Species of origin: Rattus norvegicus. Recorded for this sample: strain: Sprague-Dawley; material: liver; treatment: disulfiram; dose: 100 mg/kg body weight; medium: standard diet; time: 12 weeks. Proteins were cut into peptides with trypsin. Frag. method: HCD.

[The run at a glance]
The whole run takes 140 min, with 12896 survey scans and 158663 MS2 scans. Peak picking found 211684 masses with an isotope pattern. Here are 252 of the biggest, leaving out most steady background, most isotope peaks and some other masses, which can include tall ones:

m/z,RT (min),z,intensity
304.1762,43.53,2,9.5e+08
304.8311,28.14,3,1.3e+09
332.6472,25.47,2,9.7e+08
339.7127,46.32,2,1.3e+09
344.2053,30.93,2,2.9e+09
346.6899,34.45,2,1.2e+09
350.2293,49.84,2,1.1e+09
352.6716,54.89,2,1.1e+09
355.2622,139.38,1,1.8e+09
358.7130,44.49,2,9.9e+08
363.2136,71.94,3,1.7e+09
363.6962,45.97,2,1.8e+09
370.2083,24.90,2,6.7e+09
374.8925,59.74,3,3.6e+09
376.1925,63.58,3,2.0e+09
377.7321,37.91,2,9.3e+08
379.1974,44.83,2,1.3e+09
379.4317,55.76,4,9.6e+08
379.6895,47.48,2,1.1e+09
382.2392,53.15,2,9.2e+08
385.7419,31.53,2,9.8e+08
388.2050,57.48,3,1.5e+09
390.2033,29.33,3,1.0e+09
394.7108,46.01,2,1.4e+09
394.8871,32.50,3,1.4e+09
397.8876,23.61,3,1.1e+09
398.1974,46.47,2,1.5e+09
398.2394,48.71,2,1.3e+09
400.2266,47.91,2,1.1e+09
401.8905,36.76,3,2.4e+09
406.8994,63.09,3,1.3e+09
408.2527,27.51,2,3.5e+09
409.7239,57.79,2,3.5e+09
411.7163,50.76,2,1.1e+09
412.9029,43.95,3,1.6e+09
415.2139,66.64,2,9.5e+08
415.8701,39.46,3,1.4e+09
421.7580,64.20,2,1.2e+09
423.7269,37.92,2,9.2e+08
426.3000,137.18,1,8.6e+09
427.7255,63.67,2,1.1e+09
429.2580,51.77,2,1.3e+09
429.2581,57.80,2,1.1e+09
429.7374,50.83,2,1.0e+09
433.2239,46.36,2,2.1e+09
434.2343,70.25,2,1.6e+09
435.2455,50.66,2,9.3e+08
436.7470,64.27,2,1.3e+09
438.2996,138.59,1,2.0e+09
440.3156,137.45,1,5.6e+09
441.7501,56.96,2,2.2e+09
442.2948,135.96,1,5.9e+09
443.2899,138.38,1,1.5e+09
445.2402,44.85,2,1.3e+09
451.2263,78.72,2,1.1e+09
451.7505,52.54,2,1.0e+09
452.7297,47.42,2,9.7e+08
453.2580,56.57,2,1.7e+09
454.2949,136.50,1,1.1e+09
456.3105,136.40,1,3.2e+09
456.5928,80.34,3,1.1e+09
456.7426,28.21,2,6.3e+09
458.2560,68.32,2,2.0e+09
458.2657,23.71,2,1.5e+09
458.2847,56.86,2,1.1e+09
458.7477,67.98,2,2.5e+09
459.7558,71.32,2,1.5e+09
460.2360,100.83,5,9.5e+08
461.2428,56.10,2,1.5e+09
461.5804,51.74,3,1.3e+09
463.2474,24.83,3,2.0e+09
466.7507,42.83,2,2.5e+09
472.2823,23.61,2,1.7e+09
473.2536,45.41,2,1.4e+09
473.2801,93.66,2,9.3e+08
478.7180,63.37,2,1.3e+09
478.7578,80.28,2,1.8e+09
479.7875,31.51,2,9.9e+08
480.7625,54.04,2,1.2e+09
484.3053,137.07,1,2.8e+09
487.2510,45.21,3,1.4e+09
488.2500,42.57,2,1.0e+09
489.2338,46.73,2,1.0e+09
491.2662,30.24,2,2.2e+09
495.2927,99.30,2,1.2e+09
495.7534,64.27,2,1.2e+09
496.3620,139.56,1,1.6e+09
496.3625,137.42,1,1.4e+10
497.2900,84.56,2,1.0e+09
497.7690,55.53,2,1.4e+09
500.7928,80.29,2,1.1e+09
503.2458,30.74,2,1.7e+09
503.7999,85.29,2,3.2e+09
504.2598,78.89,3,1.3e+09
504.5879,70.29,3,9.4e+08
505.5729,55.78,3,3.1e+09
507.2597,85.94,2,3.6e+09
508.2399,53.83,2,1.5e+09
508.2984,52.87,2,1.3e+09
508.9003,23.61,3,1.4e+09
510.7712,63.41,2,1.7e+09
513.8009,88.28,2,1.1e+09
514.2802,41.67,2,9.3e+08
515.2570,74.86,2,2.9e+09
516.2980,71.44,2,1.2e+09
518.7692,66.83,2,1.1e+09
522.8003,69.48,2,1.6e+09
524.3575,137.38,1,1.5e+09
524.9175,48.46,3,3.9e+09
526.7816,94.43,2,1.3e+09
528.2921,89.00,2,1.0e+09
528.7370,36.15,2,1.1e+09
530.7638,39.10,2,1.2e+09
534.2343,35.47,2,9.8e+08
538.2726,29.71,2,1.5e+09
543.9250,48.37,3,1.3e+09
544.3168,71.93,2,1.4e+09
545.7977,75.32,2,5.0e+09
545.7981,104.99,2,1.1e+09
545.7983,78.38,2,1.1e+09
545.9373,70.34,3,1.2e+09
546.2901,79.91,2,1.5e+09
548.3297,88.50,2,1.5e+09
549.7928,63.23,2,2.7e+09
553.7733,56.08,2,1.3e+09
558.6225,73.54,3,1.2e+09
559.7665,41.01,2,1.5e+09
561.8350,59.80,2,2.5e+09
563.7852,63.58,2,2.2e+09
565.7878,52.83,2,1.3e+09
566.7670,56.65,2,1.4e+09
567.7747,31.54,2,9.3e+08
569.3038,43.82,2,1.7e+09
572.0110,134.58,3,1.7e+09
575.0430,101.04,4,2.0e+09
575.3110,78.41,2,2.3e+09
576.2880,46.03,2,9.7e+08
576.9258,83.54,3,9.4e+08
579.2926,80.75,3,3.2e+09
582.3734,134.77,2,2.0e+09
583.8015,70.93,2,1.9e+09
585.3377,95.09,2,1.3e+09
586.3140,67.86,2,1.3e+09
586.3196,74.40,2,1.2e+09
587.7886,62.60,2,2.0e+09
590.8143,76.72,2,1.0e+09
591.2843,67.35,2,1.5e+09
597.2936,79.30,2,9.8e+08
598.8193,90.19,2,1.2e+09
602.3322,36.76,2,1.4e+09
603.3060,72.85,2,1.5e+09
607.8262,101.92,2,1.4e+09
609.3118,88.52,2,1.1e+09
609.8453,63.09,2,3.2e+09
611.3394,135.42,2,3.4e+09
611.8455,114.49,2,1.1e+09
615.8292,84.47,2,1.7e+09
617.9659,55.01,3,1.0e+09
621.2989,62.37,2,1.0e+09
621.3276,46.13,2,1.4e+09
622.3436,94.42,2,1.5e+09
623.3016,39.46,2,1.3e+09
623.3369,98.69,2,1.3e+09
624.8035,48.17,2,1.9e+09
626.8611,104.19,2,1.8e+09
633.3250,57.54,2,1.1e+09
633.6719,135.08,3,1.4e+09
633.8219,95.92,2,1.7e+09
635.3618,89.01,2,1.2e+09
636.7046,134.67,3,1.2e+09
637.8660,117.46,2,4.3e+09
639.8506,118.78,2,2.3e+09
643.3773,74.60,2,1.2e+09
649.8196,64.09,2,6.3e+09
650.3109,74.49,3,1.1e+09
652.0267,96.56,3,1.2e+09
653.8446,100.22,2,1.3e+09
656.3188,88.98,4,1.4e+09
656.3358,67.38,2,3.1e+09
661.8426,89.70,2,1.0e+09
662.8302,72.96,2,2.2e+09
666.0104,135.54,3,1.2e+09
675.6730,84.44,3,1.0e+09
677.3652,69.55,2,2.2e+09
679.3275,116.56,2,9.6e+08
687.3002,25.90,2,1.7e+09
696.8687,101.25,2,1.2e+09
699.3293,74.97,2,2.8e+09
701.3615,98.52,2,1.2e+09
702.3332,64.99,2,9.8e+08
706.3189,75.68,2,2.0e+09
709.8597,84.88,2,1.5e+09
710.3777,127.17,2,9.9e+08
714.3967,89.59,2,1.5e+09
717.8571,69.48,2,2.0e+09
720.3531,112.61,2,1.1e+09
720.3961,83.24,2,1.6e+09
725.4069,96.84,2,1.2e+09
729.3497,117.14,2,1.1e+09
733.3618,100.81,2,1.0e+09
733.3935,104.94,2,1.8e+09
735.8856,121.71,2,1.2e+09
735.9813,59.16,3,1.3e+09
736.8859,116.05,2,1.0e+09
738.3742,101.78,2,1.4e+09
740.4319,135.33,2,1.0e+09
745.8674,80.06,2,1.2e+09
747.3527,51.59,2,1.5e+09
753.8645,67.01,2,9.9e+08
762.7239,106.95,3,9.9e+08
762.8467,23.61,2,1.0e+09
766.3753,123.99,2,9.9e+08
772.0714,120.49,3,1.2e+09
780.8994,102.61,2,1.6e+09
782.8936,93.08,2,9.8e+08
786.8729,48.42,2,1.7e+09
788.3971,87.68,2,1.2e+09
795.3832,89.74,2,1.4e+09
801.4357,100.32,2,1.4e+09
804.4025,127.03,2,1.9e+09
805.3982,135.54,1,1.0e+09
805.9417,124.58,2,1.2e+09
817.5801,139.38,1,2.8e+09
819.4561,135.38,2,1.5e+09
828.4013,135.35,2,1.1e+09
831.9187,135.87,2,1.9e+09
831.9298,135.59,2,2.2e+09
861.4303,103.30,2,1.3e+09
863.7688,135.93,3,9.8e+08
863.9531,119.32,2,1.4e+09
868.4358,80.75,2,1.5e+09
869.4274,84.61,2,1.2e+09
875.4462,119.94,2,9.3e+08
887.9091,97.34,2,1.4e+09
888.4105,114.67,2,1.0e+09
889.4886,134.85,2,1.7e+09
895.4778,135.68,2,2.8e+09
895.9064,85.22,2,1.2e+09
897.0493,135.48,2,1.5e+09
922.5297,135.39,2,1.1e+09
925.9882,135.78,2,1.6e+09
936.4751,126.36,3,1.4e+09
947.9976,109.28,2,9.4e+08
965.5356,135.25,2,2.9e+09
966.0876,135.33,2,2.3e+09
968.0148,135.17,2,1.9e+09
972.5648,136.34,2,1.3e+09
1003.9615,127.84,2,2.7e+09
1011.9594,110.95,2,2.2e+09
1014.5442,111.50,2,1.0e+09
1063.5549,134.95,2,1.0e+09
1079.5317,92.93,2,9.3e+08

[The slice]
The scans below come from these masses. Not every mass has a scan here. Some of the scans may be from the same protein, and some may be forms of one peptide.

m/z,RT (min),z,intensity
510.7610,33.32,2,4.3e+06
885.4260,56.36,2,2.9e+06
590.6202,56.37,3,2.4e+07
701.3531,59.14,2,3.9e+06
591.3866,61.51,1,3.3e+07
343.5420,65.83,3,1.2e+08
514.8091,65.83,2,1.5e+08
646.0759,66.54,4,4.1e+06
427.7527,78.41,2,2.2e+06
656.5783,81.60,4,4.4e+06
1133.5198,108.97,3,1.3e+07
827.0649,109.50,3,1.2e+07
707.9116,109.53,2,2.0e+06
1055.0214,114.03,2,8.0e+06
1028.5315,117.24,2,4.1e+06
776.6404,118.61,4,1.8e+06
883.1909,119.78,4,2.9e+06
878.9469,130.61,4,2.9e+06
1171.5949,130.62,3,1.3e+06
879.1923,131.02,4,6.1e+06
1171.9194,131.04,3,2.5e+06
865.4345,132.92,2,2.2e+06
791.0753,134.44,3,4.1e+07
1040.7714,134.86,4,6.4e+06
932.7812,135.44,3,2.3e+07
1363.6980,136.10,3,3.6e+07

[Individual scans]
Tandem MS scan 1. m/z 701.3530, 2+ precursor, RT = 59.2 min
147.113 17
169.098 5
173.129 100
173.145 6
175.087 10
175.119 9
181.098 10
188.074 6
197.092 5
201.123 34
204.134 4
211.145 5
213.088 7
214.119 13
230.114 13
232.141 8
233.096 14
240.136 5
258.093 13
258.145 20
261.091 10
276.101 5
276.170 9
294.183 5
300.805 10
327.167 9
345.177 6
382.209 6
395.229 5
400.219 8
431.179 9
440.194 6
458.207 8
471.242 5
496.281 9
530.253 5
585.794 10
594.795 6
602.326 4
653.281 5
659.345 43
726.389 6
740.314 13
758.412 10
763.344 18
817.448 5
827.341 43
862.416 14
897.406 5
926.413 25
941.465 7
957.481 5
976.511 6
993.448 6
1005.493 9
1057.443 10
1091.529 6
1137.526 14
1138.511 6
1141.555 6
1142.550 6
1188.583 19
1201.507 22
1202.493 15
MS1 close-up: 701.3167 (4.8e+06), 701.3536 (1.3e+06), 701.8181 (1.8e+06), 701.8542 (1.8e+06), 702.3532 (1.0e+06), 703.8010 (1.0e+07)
Ranking: unknown

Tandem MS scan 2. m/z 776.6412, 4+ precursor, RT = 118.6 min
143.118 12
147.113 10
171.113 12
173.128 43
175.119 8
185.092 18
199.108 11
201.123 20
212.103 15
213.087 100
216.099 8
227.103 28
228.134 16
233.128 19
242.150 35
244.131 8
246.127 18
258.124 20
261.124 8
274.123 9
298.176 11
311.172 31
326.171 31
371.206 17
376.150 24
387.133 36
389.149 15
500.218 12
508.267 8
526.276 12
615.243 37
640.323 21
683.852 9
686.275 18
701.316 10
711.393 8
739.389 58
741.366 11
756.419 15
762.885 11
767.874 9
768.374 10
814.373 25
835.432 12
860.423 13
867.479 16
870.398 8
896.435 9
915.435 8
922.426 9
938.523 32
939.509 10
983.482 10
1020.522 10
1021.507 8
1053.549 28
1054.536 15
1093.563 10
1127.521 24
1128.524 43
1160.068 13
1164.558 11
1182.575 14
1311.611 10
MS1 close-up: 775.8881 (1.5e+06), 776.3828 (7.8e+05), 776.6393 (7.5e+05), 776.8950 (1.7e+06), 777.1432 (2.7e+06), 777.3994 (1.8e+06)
Ranking:
#1 SLPDLPYDYGALEPHINAQIM[Oxidation]QLHHSK (prob. 90%)
Protein: Superoxide dismutase [Mn], mitochondrial (Sod2, P07895)
Peak assignments: 147.113 y1, 173.128 a2, 201.123 b2, 298.176 b3, 311.172 y5^2+, 371.206 y3, 508.267 y4, 835.432 y14^2+, 896.435 y7, 1020.522 y18^2+, 1093.563 y19-17^2+

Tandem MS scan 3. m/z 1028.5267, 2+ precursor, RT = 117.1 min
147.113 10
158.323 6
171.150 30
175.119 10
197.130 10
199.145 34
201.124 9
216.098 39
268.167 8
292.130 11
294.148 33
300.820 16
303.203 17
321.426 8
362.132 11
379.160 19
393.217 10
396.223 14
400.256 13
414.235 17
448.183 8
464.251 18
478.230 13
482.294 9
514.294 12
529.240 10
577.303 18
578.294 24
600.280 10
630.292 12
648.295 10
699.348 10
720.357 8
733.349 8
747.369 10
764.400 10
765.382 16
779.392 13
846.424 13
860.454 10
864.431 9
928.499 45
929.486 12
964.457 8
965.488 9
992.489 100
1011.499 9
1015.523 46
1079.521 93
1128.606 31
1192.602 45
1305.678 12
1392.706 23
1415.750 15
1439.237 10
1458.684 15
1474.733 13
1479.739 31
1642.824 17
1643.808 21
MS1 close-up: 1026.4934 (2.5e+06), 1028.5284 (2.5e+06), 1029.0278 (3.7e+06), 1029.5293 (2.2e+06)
Ranking:
#1 VVSQYSSLLSPMSVNAVM[Oxidation]K (prob. 99%)
Protein: T-complex protein 1 subunit delta (Cct4, Q7TPB1)
Peak assignments: 147.113 y1, 171.150 a2, 199.145 b2, 201.124 int. SL, 216.098 int. SQ, 268.167 b3-18, 292.130 int. QY, 294.148 y2, 379.160 int. SQY, 393.217 y3, 396.223 b4-18, 400.256 y4-64, 414.235 b4, 464.251 y4, 478.230 int. VSQY, 514.294 y5-64, 529.240 int. PMSVN, 577.303 b5, 578.294 y5, 600.280 int. PMSVNA, 733.349 b7-18, 747.369 y7-17, 764.400 y7, 846.424 b8-18, 864.431 b8, 992.489 y9, 1015.523 y10-64, 1079.521 y10, 1128.606 y11-64, 1192.602 y11, 1305.678 y12, 1392.706 y13, 1415.750 y14-64, 1479.739 y14, 1642.824 y15

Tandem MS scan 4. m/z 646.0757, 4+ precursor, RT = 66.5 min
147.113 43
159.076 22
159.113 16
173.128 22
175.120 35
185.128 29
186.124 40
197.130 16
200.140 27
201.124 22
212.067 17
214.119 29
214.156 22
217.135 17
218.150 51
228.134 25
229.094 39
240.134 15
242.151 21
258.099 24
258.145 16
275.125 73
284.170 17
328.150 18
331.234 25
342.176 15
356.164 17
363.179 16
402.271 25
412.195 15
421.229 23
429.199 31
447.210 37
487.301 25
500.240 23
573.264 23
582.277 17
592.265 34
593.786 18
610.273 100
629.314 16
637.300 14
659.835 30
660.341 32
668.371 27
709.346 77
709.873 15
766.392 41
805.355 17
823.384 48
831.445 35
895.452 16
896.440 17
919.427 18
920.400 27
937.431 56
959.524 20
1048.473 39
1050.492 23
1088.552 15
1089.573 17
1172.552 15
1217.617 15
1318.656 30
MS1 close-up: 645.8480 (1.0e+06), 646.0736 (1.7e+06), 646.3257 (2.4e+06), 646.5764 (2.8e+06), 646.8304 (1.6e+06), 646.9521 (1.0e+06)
Ranking:
#1 HHATYVNNLNVTEEKYHEALAK (prob. 99%)
Protein: Superoxide dismutase [Mn], mitochondrial (Sod2, P07895)
Peak assignments: 147.113 y1, 185.128 int. AL, 186.124 int. VN-28, 200.140 y2-18, 201.124 y2-17, 214.119 int. VN, 218.150 y2, 228.134 int. NL, 229.094 int. NN, 240.134 int. EK-18, 258.145 int. EK, 275.125 b2, 328.150 b3-18, 331.234 y3, 342.176 int. NNL, 402.271 y4, 412.195 b7^2+, 429.199 b4-18, 447.210 b4, 582.277 a5, 592.265 b5-18, 610.273 b5, 659.835 y11^2+, 660.341 y11^2+ 13C, 668.371 y6, 709.346 b6, 766.392 y13^2+, 823.384 b7, 920.400 b8-17, 937.431 b8, 959.524 y8, 1217.617 y10, 1318.656 y11

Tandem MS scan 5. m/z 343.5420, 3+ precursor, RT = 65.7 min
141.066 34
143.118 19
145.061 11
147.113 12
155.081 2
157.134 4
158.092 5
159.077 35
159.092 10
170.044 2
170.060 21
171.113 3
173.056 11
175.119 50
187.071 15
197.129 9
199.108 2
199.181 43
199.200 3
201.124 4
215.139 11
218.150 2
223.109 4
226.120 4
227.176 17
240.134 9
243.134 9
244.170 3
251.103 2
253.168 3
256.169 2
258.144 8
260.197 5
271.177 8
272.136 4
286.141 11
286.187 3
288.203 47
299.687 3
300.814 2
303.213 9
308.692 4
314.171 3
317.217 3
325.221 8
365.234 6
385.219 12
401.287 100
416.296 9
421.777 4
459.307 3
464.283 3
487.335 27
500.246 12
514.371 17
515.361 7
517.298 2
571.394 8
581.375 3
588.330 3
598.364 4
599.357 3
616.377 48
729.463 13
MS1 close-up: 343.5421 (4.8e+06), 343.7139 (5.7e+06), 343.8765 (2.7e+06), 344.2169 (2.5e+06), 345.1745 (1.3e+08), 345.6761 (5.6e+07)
Ranking:
#1 GELLEAIKR (prob. 99%)
Protein: Superoxide dismutase [Mn], mitochondrial (Sod2, P07895)
Peak assignments: 158.092 y1-17, 159.077 a2, 175.119 y1, 187.071 b2, 244.170 y4^2+, 286.187 y2-17, 299.687 y5-18^2+, 303.213 y2, 308.692 y5^2+, 314.171 int. LEA, 365.234 y6^2+, 416.296 y3, 421.777 y7^2+, 487.335 y4, 598.364 y5-18, 616.377 y5, 729.463 y6

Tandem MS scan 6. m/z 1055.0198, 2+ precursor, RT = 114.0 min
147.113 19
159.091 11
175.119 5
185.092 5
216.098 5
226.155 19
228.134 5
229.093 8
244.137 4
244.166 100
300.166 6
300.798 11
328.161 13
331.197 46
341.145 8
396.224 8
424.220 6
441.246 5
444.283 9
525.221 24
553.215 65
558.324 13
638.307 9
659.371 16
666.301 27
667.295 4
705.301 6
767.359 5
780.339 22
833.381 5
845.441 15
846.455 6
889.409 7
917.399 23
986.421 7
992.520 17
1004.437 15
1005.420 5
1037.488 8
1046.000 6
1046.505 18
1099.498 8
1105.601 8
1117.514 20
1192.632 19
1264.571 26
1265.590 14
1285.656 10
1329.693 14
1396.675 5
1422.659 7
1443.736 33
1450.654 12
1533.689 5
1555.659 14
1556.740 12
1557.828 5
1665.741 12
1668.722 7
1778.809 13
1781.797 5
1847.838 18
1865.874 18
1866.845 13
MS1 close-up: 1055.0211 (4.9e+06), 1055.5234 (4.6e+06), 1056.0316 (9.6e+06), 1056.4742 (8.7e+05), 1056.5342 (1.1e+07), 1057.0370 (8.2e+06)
Ranking:
#1 FN[Ammonia-loss]GGGHINHSIFWTNLSPK (prob. 70%)
Protein: Superoxide dismutase [Mn], mitochondrial (Sod2, P07895), if the peptide is right
Peak assignments: 147.113 y1, 159.091 immonium W, 185.092 int. SP, 216.098 int. TN, 226.155 y2-18, 228.134 int. IN, 244.166 y2, 331.197 y3, 444.283 y4, 525.221 a6, 553.215 b6, 558.324 y5, 638.307 a7, 659.371 y6, 666.301 b7, 767.359 b14-18^2+, 780.339 b8, 833.381 b15^2+, 845.441 y7, 889.409 a9, 917.399 b9, 986.421 b10-18, 992.520 y8, 1004.437 b10, 1046.000 precursor-18^2+, 1046.505 precursor-17^2+, 1099.498 b11-18, 1105.601 y9, 1117.514 b11, 1192.632 y10, 1264.571 b12, 1329.693 y11, 1422.659 a13, 1443.736 y12, 1450.654 b13, 1533.689 b14-18, 1665.741 b15, 1847.838 b17-18, 1865.874 b17

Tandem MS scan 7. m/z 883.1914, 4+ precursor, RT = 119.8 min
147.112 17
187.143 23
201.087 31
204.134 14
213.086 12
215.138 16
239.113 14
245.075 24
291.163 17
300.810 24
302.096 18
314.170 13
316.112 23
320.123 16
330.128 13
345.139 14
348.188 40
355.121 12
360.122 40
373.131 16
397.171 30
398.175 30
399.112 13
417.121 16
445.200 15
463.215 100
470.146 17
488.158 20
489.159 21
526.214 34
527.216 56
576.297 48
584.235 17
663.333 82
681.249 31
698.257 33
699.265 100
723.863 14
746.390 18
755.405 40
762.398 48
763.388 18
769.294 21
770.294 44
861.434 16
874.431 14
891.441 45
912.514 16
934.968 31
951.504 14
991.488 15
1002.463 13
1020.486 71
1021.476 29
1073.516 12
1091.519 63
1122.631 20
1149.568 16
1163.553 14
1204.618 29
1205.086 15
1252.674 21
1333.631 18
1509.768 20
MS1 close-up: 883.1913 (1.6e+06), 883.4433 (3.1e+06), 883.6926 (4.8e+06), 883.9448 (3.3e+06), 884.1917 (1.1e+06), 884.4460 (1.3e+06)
Ranking:
#1 TIGTKPVAHIDQFTPDM[Oxidation]LGSAELAEEVSLN[Deamidated]GSGK (prob. 95%)
Protein: T-complex protein 1 subunit delta (Cct4, Q7TPB1)
Peak assignments: 147.112 y1, 187.143 a2, 201.087 int. AE, 204.134 y2, 213.086 int. PD, 215.138 b2, 291.163 y3, 314.170 int. AEL, 330.128 int. AEE, 345.139 int. GSAE, 348.188 y4, 360.122 int. PDM[Oxidation], 445.200 y5-18, 463.215 y5, 576.297 y6, 663.333 y7, 746.390 b14-18^2+, 755.405 b14^2+, 762.398 y8, 861.434 b16^2+, 874.431 y9-17, 891.441 y9, 934.968 b17^2+, 991.488 b18^2+, 1002.463 y10-18, 1020.486 y10, 1073.516 y11-18, 1091.519 y11, 1163.553 b22^2+, 1204.618 y12, 1333.631 y13

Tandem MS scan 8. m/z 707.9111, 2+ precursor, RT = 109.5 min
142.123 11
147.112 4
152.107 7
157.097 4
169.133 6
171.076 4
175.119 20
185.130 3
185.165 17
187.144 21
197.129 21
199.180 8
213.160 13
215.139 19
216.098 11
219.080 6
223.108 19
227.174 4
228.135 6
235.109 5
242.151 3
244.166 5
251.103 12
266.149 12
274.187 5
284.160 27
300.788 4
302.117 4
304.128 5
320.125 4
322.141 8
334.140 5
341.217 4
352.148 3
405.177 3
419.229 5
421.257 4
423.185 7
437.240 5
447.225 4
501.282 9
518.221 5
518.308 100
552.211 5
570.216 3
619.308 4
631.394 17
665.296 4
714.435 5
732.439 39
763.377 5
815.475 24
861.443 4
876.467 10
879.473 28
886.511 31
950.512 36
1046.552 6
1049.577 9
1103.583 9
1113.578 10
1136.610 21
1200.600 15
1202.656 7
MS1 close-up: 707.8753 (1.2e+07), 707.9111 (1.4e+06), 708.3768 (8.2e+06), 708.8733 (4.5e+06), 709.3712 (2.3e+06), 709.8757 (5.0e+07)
Ranking:
#1 LVVGAVIDEGLTTK (prob. 90%)
Protein: RCG48016, isoform CRA_c (C1h11orf98, A6HZX0)
Peak assignments: 147.112 y1, 185.165 a2, 213.160 b2, 763.377 y7, 876.467 y8, 1103.583 y11, 1202.656 y12
Likely also present: LTSYAM[Oxidation]TIPFVR (2+), giving 175.119 y1, 215.139 b2, 274.187 y2, 421.257 y3, 518.308 y4, 631.394 y5, 732.439 y6, 879.473 y7, 950.512 y8, 1113.578 y9, 1200.600 y10

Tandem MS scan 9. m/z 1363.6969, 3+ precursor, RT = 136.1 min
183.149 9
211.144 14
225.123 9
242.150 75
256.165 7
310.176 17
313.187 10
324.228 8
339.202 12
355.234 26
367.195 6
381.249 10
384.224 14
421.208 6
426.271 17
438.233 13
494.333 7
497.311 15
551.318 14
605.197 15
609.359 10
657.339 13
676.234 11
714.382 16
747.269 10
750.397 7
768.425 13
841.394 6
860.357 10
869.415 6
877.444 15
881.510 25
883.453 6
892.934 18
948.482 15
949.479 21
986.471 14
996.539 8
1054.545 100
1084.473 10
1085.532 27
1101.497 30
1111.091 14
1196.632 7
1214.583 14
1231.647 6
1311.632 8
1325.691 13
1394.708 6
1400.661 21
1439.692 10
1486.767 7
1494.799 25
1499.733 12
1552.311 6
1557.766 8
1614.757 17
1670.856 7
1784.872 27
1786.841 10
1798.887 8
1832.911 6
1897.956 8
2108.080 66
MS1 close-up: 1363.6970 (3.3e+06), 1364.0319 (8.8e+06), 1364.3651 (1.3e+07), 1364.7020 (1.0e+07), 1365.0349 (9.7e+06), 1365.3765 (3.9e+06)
Ranking:
#1 LQIAAC[Carbamidomethyl]SNQDPLQGTTGLIPLLGIDVWEHAYYLQYK (prob. 99%)
Protein: Superoxide dismutase [Mn], mitochondrial (Sod2, P07895)
Peak assignments: 183.149 int. PL-28, 211.144 int. PL, 225.123 b2-17, 242.150 b2, 256.165 int. IAA, 310.176 y2, 313.187 int. QIA, 324.228 int. LIP, 339.202 int. PLQ, 355.234 b3, 381.249 int. GLIP, 384.224 int. QIAA, 421.208 y3-17, 426.271 b4, 438.233 y3, 494.333 int. PLLGI, 497.311 b5, 551.318 y4, 609.359 int. PLLGID, 657.339 b6, 714.382 y5, 841.394 b8-17, 877.444 y6, 892.934 y14^2+, 948.482 y7, 949.479 y15^2+, 986.471 b9, 1054.545 y17^2+, 1084.473 b10-17, 1085.532 y8, 1101.497 b10, 1111.091 y18^2+, 1214.583 y9, 1311.632 b12, 1325.691 y23^2+, 1400.661 y10, 1439.692 b13, 1494.799 y26^2+, 1499.733 y11, 1552.311 y27^2+, 1614.757 y12, 1784.872 y14, 1897.956 y15, 2108.080 y17

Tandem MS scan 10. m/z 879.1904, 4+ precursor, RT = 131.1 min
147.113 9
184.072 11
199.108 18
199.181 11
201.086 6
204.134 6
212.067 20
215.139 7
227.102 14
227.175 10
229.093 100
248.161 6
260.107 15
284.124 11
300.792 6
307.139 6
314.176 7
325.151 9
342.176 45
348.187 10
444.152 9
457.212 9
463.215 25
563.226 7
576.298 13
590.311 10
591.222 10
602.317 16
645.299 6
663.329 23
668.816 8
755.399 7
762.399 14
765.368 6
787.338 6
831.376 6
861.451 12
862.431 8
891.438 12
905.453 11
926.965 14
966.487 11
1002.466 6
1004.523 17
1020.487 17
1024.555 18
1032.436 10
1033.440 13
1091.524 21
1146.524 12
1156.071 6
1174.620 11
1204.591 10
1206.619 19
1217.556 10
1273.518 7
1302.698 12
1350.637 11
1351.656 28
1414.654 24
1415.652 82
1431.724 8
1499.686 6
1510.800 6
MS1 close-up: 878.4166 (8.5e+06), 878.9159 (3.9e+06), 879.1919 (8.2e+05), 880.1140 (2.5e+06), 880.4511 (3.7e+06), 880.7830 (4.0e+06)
Against scan 7, this peptide measures about 16.00 Da lighter. Recurring here: scan 7's y5, y6, y7, y8, y9, y10, y11 and y12. Shifted by that mass, divided by the ion's charge: that scan's b17^2+ to 926.965.
Ranking:
#1 TIGTKPVAHIDQFTPDMLGSAELAEEVSLN[Deamidated]GSGK (prob. 90%)
Protein: T-complex protein 1 subunit delta (Cct4, Q7TPB1)
Peak assignments: 147.113 y1, 204.134 y2, 215.139 b2, 348.187 y4, 457.212 int. PDML, 463.215 y5, 576.298 y6, 663.329 y7, 755.399 b14^2+, 762.399 y8, 861.451 b16^2+, 891.438 y9, 926.965 b17^2+, 1002.466 y10-18, 1020.487 y10, 1091.524 y11, 1204.591 y12

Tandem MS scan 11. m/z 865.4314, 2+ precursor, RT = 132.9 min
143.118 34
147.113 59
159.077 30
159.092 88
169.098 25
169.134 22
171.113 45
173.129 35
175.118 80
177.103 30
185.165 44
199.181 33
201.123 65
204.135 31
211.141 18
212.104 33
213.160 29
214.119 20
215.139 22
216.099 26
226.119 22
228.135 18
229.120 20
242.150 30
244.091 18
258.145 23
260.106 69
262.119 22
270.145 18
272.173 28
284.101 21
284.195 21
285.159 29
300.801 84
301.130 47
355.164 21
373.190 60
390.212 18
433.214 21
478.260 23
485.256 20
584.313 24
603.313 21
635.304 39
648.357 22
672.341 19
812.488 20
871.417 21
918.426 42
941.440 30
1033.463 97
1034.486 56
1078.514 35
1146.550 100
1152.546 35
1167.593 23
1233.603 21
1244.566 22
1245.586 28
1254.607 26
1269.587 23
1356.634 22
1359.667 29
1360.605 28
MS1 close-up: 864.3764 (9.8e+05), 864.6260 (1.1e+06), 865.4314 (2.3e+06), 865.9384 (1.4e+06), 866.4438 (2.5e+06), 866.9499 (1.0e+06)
Ranking:
#1 AIWNVIN[Deamidated]WENVSQR (prob. 90%)
Protein: Superoxide dismutase [Mn], mitochondrial (Sod2, P07895)
Peak assignments: 159.092 immonium W, 175.118 y1, 373.190 y3-17, 390.212 y3, 485.256 b4, 584.313 b5, 603.313 y5, 918.426 y7, 1033.463 y8, 1146.550 y9, 1359.667 y11

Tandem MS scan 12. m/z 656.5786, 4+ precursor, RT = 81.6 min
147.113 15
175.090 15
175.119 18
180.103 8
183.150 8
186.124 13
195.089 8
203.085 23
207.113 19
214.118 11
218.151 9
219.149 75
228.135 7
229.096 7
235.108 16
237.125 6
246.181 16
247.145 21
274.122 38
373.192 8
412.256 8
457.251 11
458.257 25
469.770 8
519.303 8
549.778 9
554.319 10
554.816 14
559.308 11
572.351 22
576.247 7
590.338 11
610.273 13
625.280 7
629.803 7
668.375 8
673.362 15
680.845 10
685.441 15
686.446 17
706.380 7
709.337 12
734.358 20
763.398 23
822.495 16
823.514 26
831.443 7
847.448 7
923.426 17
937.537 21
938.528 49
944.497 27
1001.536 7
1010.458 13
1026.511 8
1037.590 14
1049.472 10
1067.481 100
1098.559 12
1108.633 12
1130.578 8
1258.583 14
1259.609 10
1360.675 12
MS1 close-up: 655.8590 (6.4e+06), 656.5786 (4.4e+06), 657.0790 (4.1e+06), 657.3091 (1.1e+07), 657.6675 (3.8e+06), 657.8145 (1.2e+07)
Ranking:
#1 HHATYVNNLNVTEEK[Acetyl]YHEALAK (prob. 40%)
Protein: Superoxide dismutase [Mn], mitochondrial (Sod2, P07895), if the peptide is right
Peak assignments: 147.113 y1, 218.151 y2, 610.273 b5, 668.375 y6, 680.845 y11^2+, 709.337 b6, 831.443 y7, 1001.536 y8, 1130.578 y9, 1259.609 y10, 1360.675 y11

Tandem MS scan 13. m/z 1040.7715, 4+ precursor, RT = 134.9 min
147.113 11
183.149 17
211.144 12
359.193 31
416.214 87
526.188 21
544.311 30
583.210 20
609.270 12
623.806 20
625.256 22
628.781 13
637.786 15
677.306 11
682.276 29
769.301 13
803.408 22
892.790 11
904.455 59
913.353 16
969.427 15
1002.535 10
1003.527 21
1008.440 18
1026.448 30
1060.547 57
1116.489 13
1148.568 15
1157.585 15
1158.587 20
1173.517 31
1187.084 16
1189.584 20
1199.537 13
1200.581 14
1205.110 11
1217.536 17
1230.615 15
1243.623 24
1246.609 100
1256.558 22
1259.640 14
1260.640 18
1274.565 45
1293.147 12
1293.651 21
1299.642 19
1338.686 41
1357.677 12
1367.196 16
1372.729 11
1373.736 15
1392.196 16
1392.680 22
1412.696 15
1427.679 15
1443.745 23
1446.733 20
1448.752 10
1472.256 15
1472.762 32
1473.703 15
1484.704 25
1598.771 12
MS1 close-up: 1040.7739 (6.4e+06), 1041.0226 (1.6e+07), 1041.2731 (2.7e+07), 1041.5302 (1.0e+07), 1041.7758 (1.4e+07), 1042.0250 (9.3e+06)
Ranking: unassigned

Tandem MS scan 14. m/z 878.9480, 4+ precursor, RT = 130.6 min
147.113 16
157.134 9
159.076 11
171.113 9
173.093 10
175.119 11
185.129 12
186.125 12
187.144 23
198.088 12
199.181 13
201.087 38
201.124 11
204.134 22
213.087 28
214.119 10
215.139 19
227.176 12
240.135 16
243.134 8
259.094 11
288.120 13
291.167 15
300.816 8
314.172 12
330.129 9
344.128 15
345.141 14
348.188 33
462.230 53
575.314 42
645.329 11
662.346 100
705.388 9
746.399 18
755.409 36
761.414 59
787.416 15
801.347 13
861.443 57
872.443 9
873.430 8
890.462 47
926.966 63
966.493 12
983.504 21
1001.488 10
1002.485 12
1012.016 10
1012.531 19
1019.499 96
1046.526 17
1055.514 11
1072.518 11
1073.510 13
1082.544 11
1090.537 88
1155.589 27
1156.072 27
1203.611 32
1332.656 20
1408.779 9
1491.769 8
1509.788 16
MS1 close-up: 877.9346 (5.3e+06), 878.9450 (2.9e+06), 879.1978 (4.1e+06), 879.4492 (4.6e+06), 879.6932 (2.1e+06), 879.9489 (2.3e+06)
Relative to scan 10, the neutral mass is about 0.97 Da lighter. The peaks in common include that scan's b2, b14^2+, b16^2+, b17^2+, y1, y2 and y4. Shifted by that mass: scan 10's y6 to 575.314, y7 to 662.346, y8 to 761.414, y9 to 890.462, y10 to 1019.499.
Ranking:
#1 TIGTKPVAHIDQFTPDMLGSAELAEEVSLNGSGK (prob. 99%)
Protein: T-complex protein 1 subunit delta (Cct4, Q7TPB1)
Peak assignments: 147.113 y1, 157.134 int. LA-28, 159.076 int. GT, 171.113 int. IG, 173.093 int. AE-28, 185.129 int. LA, 186.125 y2-18, 187.144 a2, 201.087 int. AE, 201.124 int. SL, 204.134 y2, 213.087 int. PD, 215.139 b2, 243.134 int. EL, 259.094 int. EE, 288.120 int. SAE, 291.167 y3, 314.172 int. AEL, 330.129 int. AEE, 344.128 int. PDM, 345.141 int. GSAE, 348.188 y4, 462.230 y5, 575.314 y6, 645.329 y7-17, 662.346 y7, 746.399 b14-18^2+, 755.409 b14^2+, 761.414 y8, 861.443 b16^2+, 872.443 y9-18, 873.430 y9-17, 890.462 y9, 926.966 b17^2+, 983.504 b18^2+, 1001.488 y10-18, 1002.485 y20^2+, 1012.016 b19^2+, 1019.499 y10, 1046.526 b20-18^2+, 1072.518 y11-18, 1073.510 y11-17, 1082.544 b21-17^2+, 1090.537 y11, 1155.589 b22^2+, 1203.611 y12, 1332.656 y13, 1408.779 b13, 1491.769 b14-18, 1509.788 b14

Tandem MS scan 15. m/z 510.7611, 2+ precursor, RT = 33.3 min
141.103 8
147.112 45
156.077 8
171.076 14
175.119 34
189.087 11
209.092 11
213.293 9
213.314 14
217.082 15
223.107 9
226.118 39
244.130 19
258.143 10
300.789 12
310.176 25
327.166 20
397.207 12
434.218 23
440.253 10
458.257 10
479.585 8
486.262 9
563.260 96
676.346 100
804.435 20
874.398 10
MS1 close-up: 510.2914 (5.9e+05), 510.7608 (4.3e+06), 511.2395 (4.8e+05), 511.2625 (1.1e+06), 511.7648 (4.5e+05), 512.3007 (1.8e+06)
Ranking:
#1 TDKLEVC[Carbamidomethyl]R (prob. 85%)
Protein: Muscleblind-like protein 2 (Mbnl2, F2Z3T4)
Peak assignments: 175.119 y1, 189.087 a2, 217.082 b2, 244.130 int. DK, 327.166 b3-18, 434.218 y3, 440.253 b4-18, 458.257 b4, 563.260 y4, 676.346 y5, 804.435 y6

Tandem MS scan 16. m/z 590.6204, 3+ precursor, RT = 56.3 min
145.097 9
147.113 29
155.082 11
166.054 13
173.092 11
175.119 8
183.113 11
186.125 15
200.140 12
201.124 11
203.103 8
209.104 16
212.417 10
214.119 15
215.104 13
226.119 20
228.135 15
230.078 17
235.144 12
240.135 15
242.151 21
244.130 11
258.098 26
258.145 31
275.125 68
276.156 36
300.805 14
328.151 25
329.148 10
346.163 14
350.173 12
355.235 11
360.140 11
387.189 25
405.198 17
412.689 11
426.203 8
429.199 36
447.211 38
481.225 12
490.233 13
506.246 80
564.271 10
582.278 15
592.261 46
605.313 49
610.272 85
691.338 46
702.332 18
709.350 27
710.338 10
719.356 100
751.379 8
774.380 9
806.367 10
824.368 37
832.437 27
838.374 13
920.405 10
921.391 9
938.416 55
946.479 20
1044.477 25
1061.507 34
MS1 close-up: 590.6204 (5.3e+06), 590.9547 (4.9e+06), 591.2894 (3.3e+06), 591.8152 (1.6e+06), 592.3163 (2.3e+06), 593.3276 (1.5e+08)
Relative to scan 4, this peptide measures about 811.43 Da lighter. The peaks in common include scan 4's b2, b4, b5, b6 and y1.
Ranking:
#1 HHATYVN[Deamidated]NLNVTEEK (prob. 99%)
Protein: Superoxide dismutase [Mn], mitochondrial (Sod2, P07895)
Peak assignments: 145.097 int. AT-28, 147.113 y1, 155.082 int. AT-18, 173.092 int. AT, 183.113 int. VT-18, 186.125 int. NV-28, 200.140 int. NL-28, 201.124 int. VT, 203.103 y3^2+, 209.104 int. HA, 214.119 int. NV, 215.104 b4-18^2+, 228.135 int. NL, 230.078 int. N[Deamidated]N, 258.145 y2-18, 275.125 b2, 276.156 y2, 328.151 b3-18, 329.148 int. VN[Deamidated]N, 346.163 b3, 360.140 int. TEE, 387.189 y3-18, 405.198 y3, 412.689 b7^2+, 429.199 b4-18, 447.211 b4, 506.246 y4, 582.278 a5, 592.261 b5-18, 605.313 y5, 610.272 b5, 691.338 b6-18, 702.332 y6-17, 709.350 b6, 719.356 y6, 806.367 b7-18, 824.368 b7, 832.437 y7, 920.405 b8-18, 921.391 b8-17, 938.416 b8, 946.479 y8, 1044.477 y9-17, 1061.507 y9

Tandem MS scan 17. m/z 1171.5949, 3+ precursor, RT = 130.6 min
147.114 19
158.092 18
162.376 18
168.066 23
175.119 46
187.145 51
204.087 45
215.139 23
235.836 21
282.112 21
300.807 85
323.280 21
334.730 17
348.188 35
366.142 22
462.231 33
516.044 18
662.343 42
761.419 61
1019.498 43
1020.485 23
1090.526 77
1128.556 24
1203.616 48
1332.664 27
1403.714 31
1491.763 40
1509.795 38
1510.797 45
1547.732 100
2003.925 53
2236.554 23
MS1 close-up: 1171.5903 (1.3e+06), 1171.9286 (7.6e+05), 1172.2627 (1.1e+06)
The same neutral mass as scan 14, in a different charge state and at about the same time. Shared peaks include scan 14's y4, y5, y7, y8, y10, y11, y12 and y13.
Ranking:
#1 TIGTKPVAHIDQFTPDMLGSAELAEEVSLNGSGK (prob. 90%)
Protein: T-complex protein 1 subunit delta (Cct4, Q7TPB1)
Peak assignments: 147.114 y1, 187.145 a2, 215.139 b2, 348.188 y4, 462.231 y5, 662.343 y7, 761.419 y8, 1019.498 y10, 1090.526 y11, 1203.616 y12, 1332.664 y13, 1403.714 y14, 1509.795 b14, 1510.797 b14 13C, 1547.732 y16, 2003.925 y20

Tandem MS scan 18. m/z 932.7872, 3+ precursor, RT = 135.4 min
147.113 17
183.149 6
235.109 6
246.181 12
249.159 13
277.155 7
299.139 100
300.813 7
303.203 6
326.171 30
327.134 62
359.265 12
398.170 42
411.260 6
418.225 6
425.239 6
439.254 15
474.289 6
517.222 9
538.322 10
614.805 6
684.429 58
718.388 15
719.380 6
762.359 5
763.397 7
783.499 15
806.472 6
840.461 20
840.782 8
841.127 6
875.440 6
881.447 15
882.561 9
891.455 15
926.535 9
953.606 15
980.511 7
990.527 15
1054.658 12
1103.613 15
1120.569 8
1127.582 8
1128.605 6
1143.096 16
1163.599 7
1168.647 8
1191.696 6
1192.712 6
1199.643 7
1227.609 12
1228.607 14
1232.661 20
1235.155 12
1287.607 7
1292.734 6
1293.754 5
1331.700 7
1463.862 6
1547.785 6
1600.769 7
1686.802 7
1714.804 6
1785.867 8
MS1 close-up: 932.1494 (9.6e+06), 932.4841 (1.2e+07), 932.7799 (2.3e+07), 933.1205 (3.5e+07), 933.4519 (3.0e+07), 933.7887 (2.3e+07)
Ranking: no confident match

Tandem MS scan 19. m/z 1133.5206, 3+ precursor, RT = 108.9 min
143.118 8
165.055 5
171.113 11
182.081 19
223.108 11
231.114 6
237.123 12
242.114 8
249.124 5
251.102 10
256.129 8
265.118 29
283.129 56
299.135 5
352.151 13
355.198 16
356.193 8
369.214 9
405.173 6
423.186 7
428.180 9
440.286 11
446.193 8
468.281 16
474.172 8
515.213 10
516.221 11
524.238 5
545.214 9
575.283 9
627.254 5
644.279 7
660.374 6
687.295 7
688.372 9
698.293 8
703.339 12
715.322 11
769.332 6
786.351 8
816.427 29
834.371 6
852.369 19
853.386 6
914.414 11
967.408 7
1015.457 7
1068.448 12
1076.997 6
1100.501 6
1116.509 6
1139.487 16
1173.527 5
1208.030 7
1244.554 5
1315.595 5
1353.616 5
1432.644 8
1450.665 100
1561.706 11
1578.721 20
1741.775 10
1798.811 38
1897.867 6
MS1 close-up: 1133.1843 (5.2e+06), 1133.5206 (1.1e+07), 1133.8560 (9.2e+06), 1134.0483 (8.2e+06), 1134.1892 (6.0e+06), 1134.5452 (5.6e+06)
Ranking: no confident match

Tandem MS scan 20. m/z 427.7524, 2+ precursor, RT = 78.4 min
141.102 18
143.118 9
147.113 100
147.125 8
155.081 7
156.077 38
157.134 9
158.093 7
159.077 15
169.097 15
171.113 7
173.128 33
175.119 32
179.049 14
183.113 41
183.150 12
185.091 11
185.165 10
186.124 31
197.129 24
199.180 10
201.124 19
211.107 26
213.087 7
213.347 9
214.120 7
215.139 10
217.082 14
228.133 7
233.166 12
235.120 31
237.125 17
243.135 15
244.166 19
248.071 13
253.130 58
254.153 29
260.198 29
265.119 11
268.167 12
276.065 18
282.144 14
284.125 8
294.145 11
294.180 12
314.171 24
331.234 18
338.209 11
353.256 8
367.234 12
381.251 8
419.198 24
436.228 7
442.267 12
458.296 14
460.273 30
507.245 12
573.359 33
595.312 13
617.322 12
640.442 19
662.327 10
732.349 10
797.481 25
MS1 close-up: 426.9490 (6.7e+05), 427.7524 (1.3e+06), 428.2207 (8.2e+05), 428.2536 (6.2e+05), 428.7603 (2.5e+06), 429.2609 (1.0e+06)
Ranking:
#1 GE[Dehydrated]LLEAIK (prob. 85%)
Protein: Superoxide dismutase [Mn], mitochondrial (Sod2, P07895)
Peak assignments: 147.113 y1, 254.153 a3, 260.198 y2, 282.144 b3, 314.171 int. LEA, 331.234 y3, 338.209 int. E[Dehydrated]LL, 442.267 y4-18, 460.273 y4, 573.359 y5, 595.312 b6, 797.481 y7

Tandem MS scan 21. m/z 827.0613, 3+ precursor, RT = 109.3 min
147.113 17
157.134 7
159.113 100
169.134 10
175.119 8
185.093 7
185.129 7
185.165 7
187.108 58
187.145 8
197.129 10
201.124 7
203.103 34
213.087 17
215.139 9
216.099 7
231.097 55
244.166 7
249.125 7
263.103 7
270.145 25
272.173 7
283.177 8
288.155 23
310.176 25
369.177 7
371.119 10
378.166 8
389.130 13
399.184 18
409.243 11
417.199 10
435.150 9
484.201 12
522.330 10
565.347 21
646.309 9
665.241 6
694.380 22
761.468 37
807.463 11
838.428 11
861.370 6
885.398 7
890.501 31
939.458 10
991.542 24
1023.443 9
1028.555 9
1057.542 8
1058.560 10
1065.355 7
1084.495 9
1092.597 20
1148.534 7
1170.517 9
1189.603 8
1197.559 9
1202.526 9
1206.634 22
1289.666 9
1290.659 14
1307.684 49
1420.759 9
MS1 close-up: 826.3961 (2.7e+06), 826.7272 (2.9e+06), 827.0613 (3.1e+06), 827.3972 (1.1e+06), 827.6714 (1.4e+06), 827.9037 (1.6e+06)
Ranking: no confident match

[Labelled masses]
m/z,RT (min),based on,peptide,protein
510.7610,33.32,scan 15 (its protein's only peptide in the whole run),TDKLEVC[Carbamidomethyl]R,Mbnl2 (rests on one peptide)
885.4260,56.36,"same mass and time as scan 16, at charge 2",HHATYVN[Deamidated]NLNVTEEK,Sod2
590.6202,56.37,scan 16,HHATYVN[Deamidated]NLNVTEEK,Sod2
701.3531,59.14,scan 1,not assigned,-
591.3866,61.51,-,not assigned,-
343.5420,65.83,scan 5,GELLEAIKR,Sod2
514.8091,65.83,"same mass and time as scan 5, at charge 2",GELLEAIKR,Sod2
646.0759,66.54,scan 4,HHATYVNNLNVTEEKYHEALAK,Sod2
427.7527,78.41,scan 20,GE[Dehydrated]LLEAIK,Sod2
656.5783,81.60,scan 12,HHATYVNNLNVTEEK[Acetyl]YHEALAK (only a guess),"Sod2, if the peptide is right"
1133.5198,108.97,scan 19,not assigned,-
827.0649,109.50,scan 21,not assigned,-
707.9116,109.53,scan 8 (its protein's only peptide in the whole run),LVVGAVIDEGLTTK,C1h11orf98 (rests on one peptide)
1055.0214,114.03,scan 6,FN[Ammonia-loss]GGGHINHSIFWTNLSPK (uncertain),"Sod2, if the peptide is right"
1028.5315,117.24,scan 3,VVSQYSSLLSPMSVNAVM[Oxidation]K,Cct4
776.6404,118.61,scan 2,SLPDLPYDYGALEPHINAQIM[Oxidation]QLHHSK,Sod2
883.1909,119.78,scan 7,TIGTKPVAHIDQFTPDM[Oxidation]LGSAELAEEVSLN[Deamidated]GSGK,Cct4
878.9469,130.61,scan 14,TIGTKPVAHIDQFTPDMLGSAELAEEVSLNGSGK,Cct4
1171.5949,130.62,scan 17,TIGTKPVAHIDQFTPDMLGSAELAEEVSLNGSGK,Cct4
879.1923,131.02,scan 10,TIGTKPVAHIDQFTPDMLGSAELAEEVSLN[Deamidated]GSGK,Cct4
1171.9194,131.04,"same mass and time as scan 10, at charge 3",TIGTKPVAHIDQFTPDMLGSAELAEEVSLN[Deamidated]GSGK,Cct4
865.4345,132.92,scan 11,AIWNVIN[Deamidated]WENVSQR,Sod2
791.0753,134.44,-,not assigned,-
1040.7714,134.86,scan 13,not assigned,-
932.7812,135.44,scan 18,not assigned,-
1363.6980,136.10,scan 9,LQIAAC[Carbamidomethyl]SNQDPLQGTTGLIPLLGIDVWEHAYYLQYK,Sod2

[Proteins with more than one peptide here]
- Scans 2, 4, 5, 9, 11, 16 and 20: 7 peptides of Superoxide dismutase [Mn], mitochondrial (Sod2, P07895). These scans cover residues 27-75, 115-123, 159-194 and 203-216 of its 222 residues. Scans 6 and 12 may belong here too.
- Scans 3, 7, 10, 14 and 17: 2 peptides of T-complex protein 1 subunit delta (Cct4, Q7TPB1). These scans cover residues 175-193 and 339-372 of its 539 residues.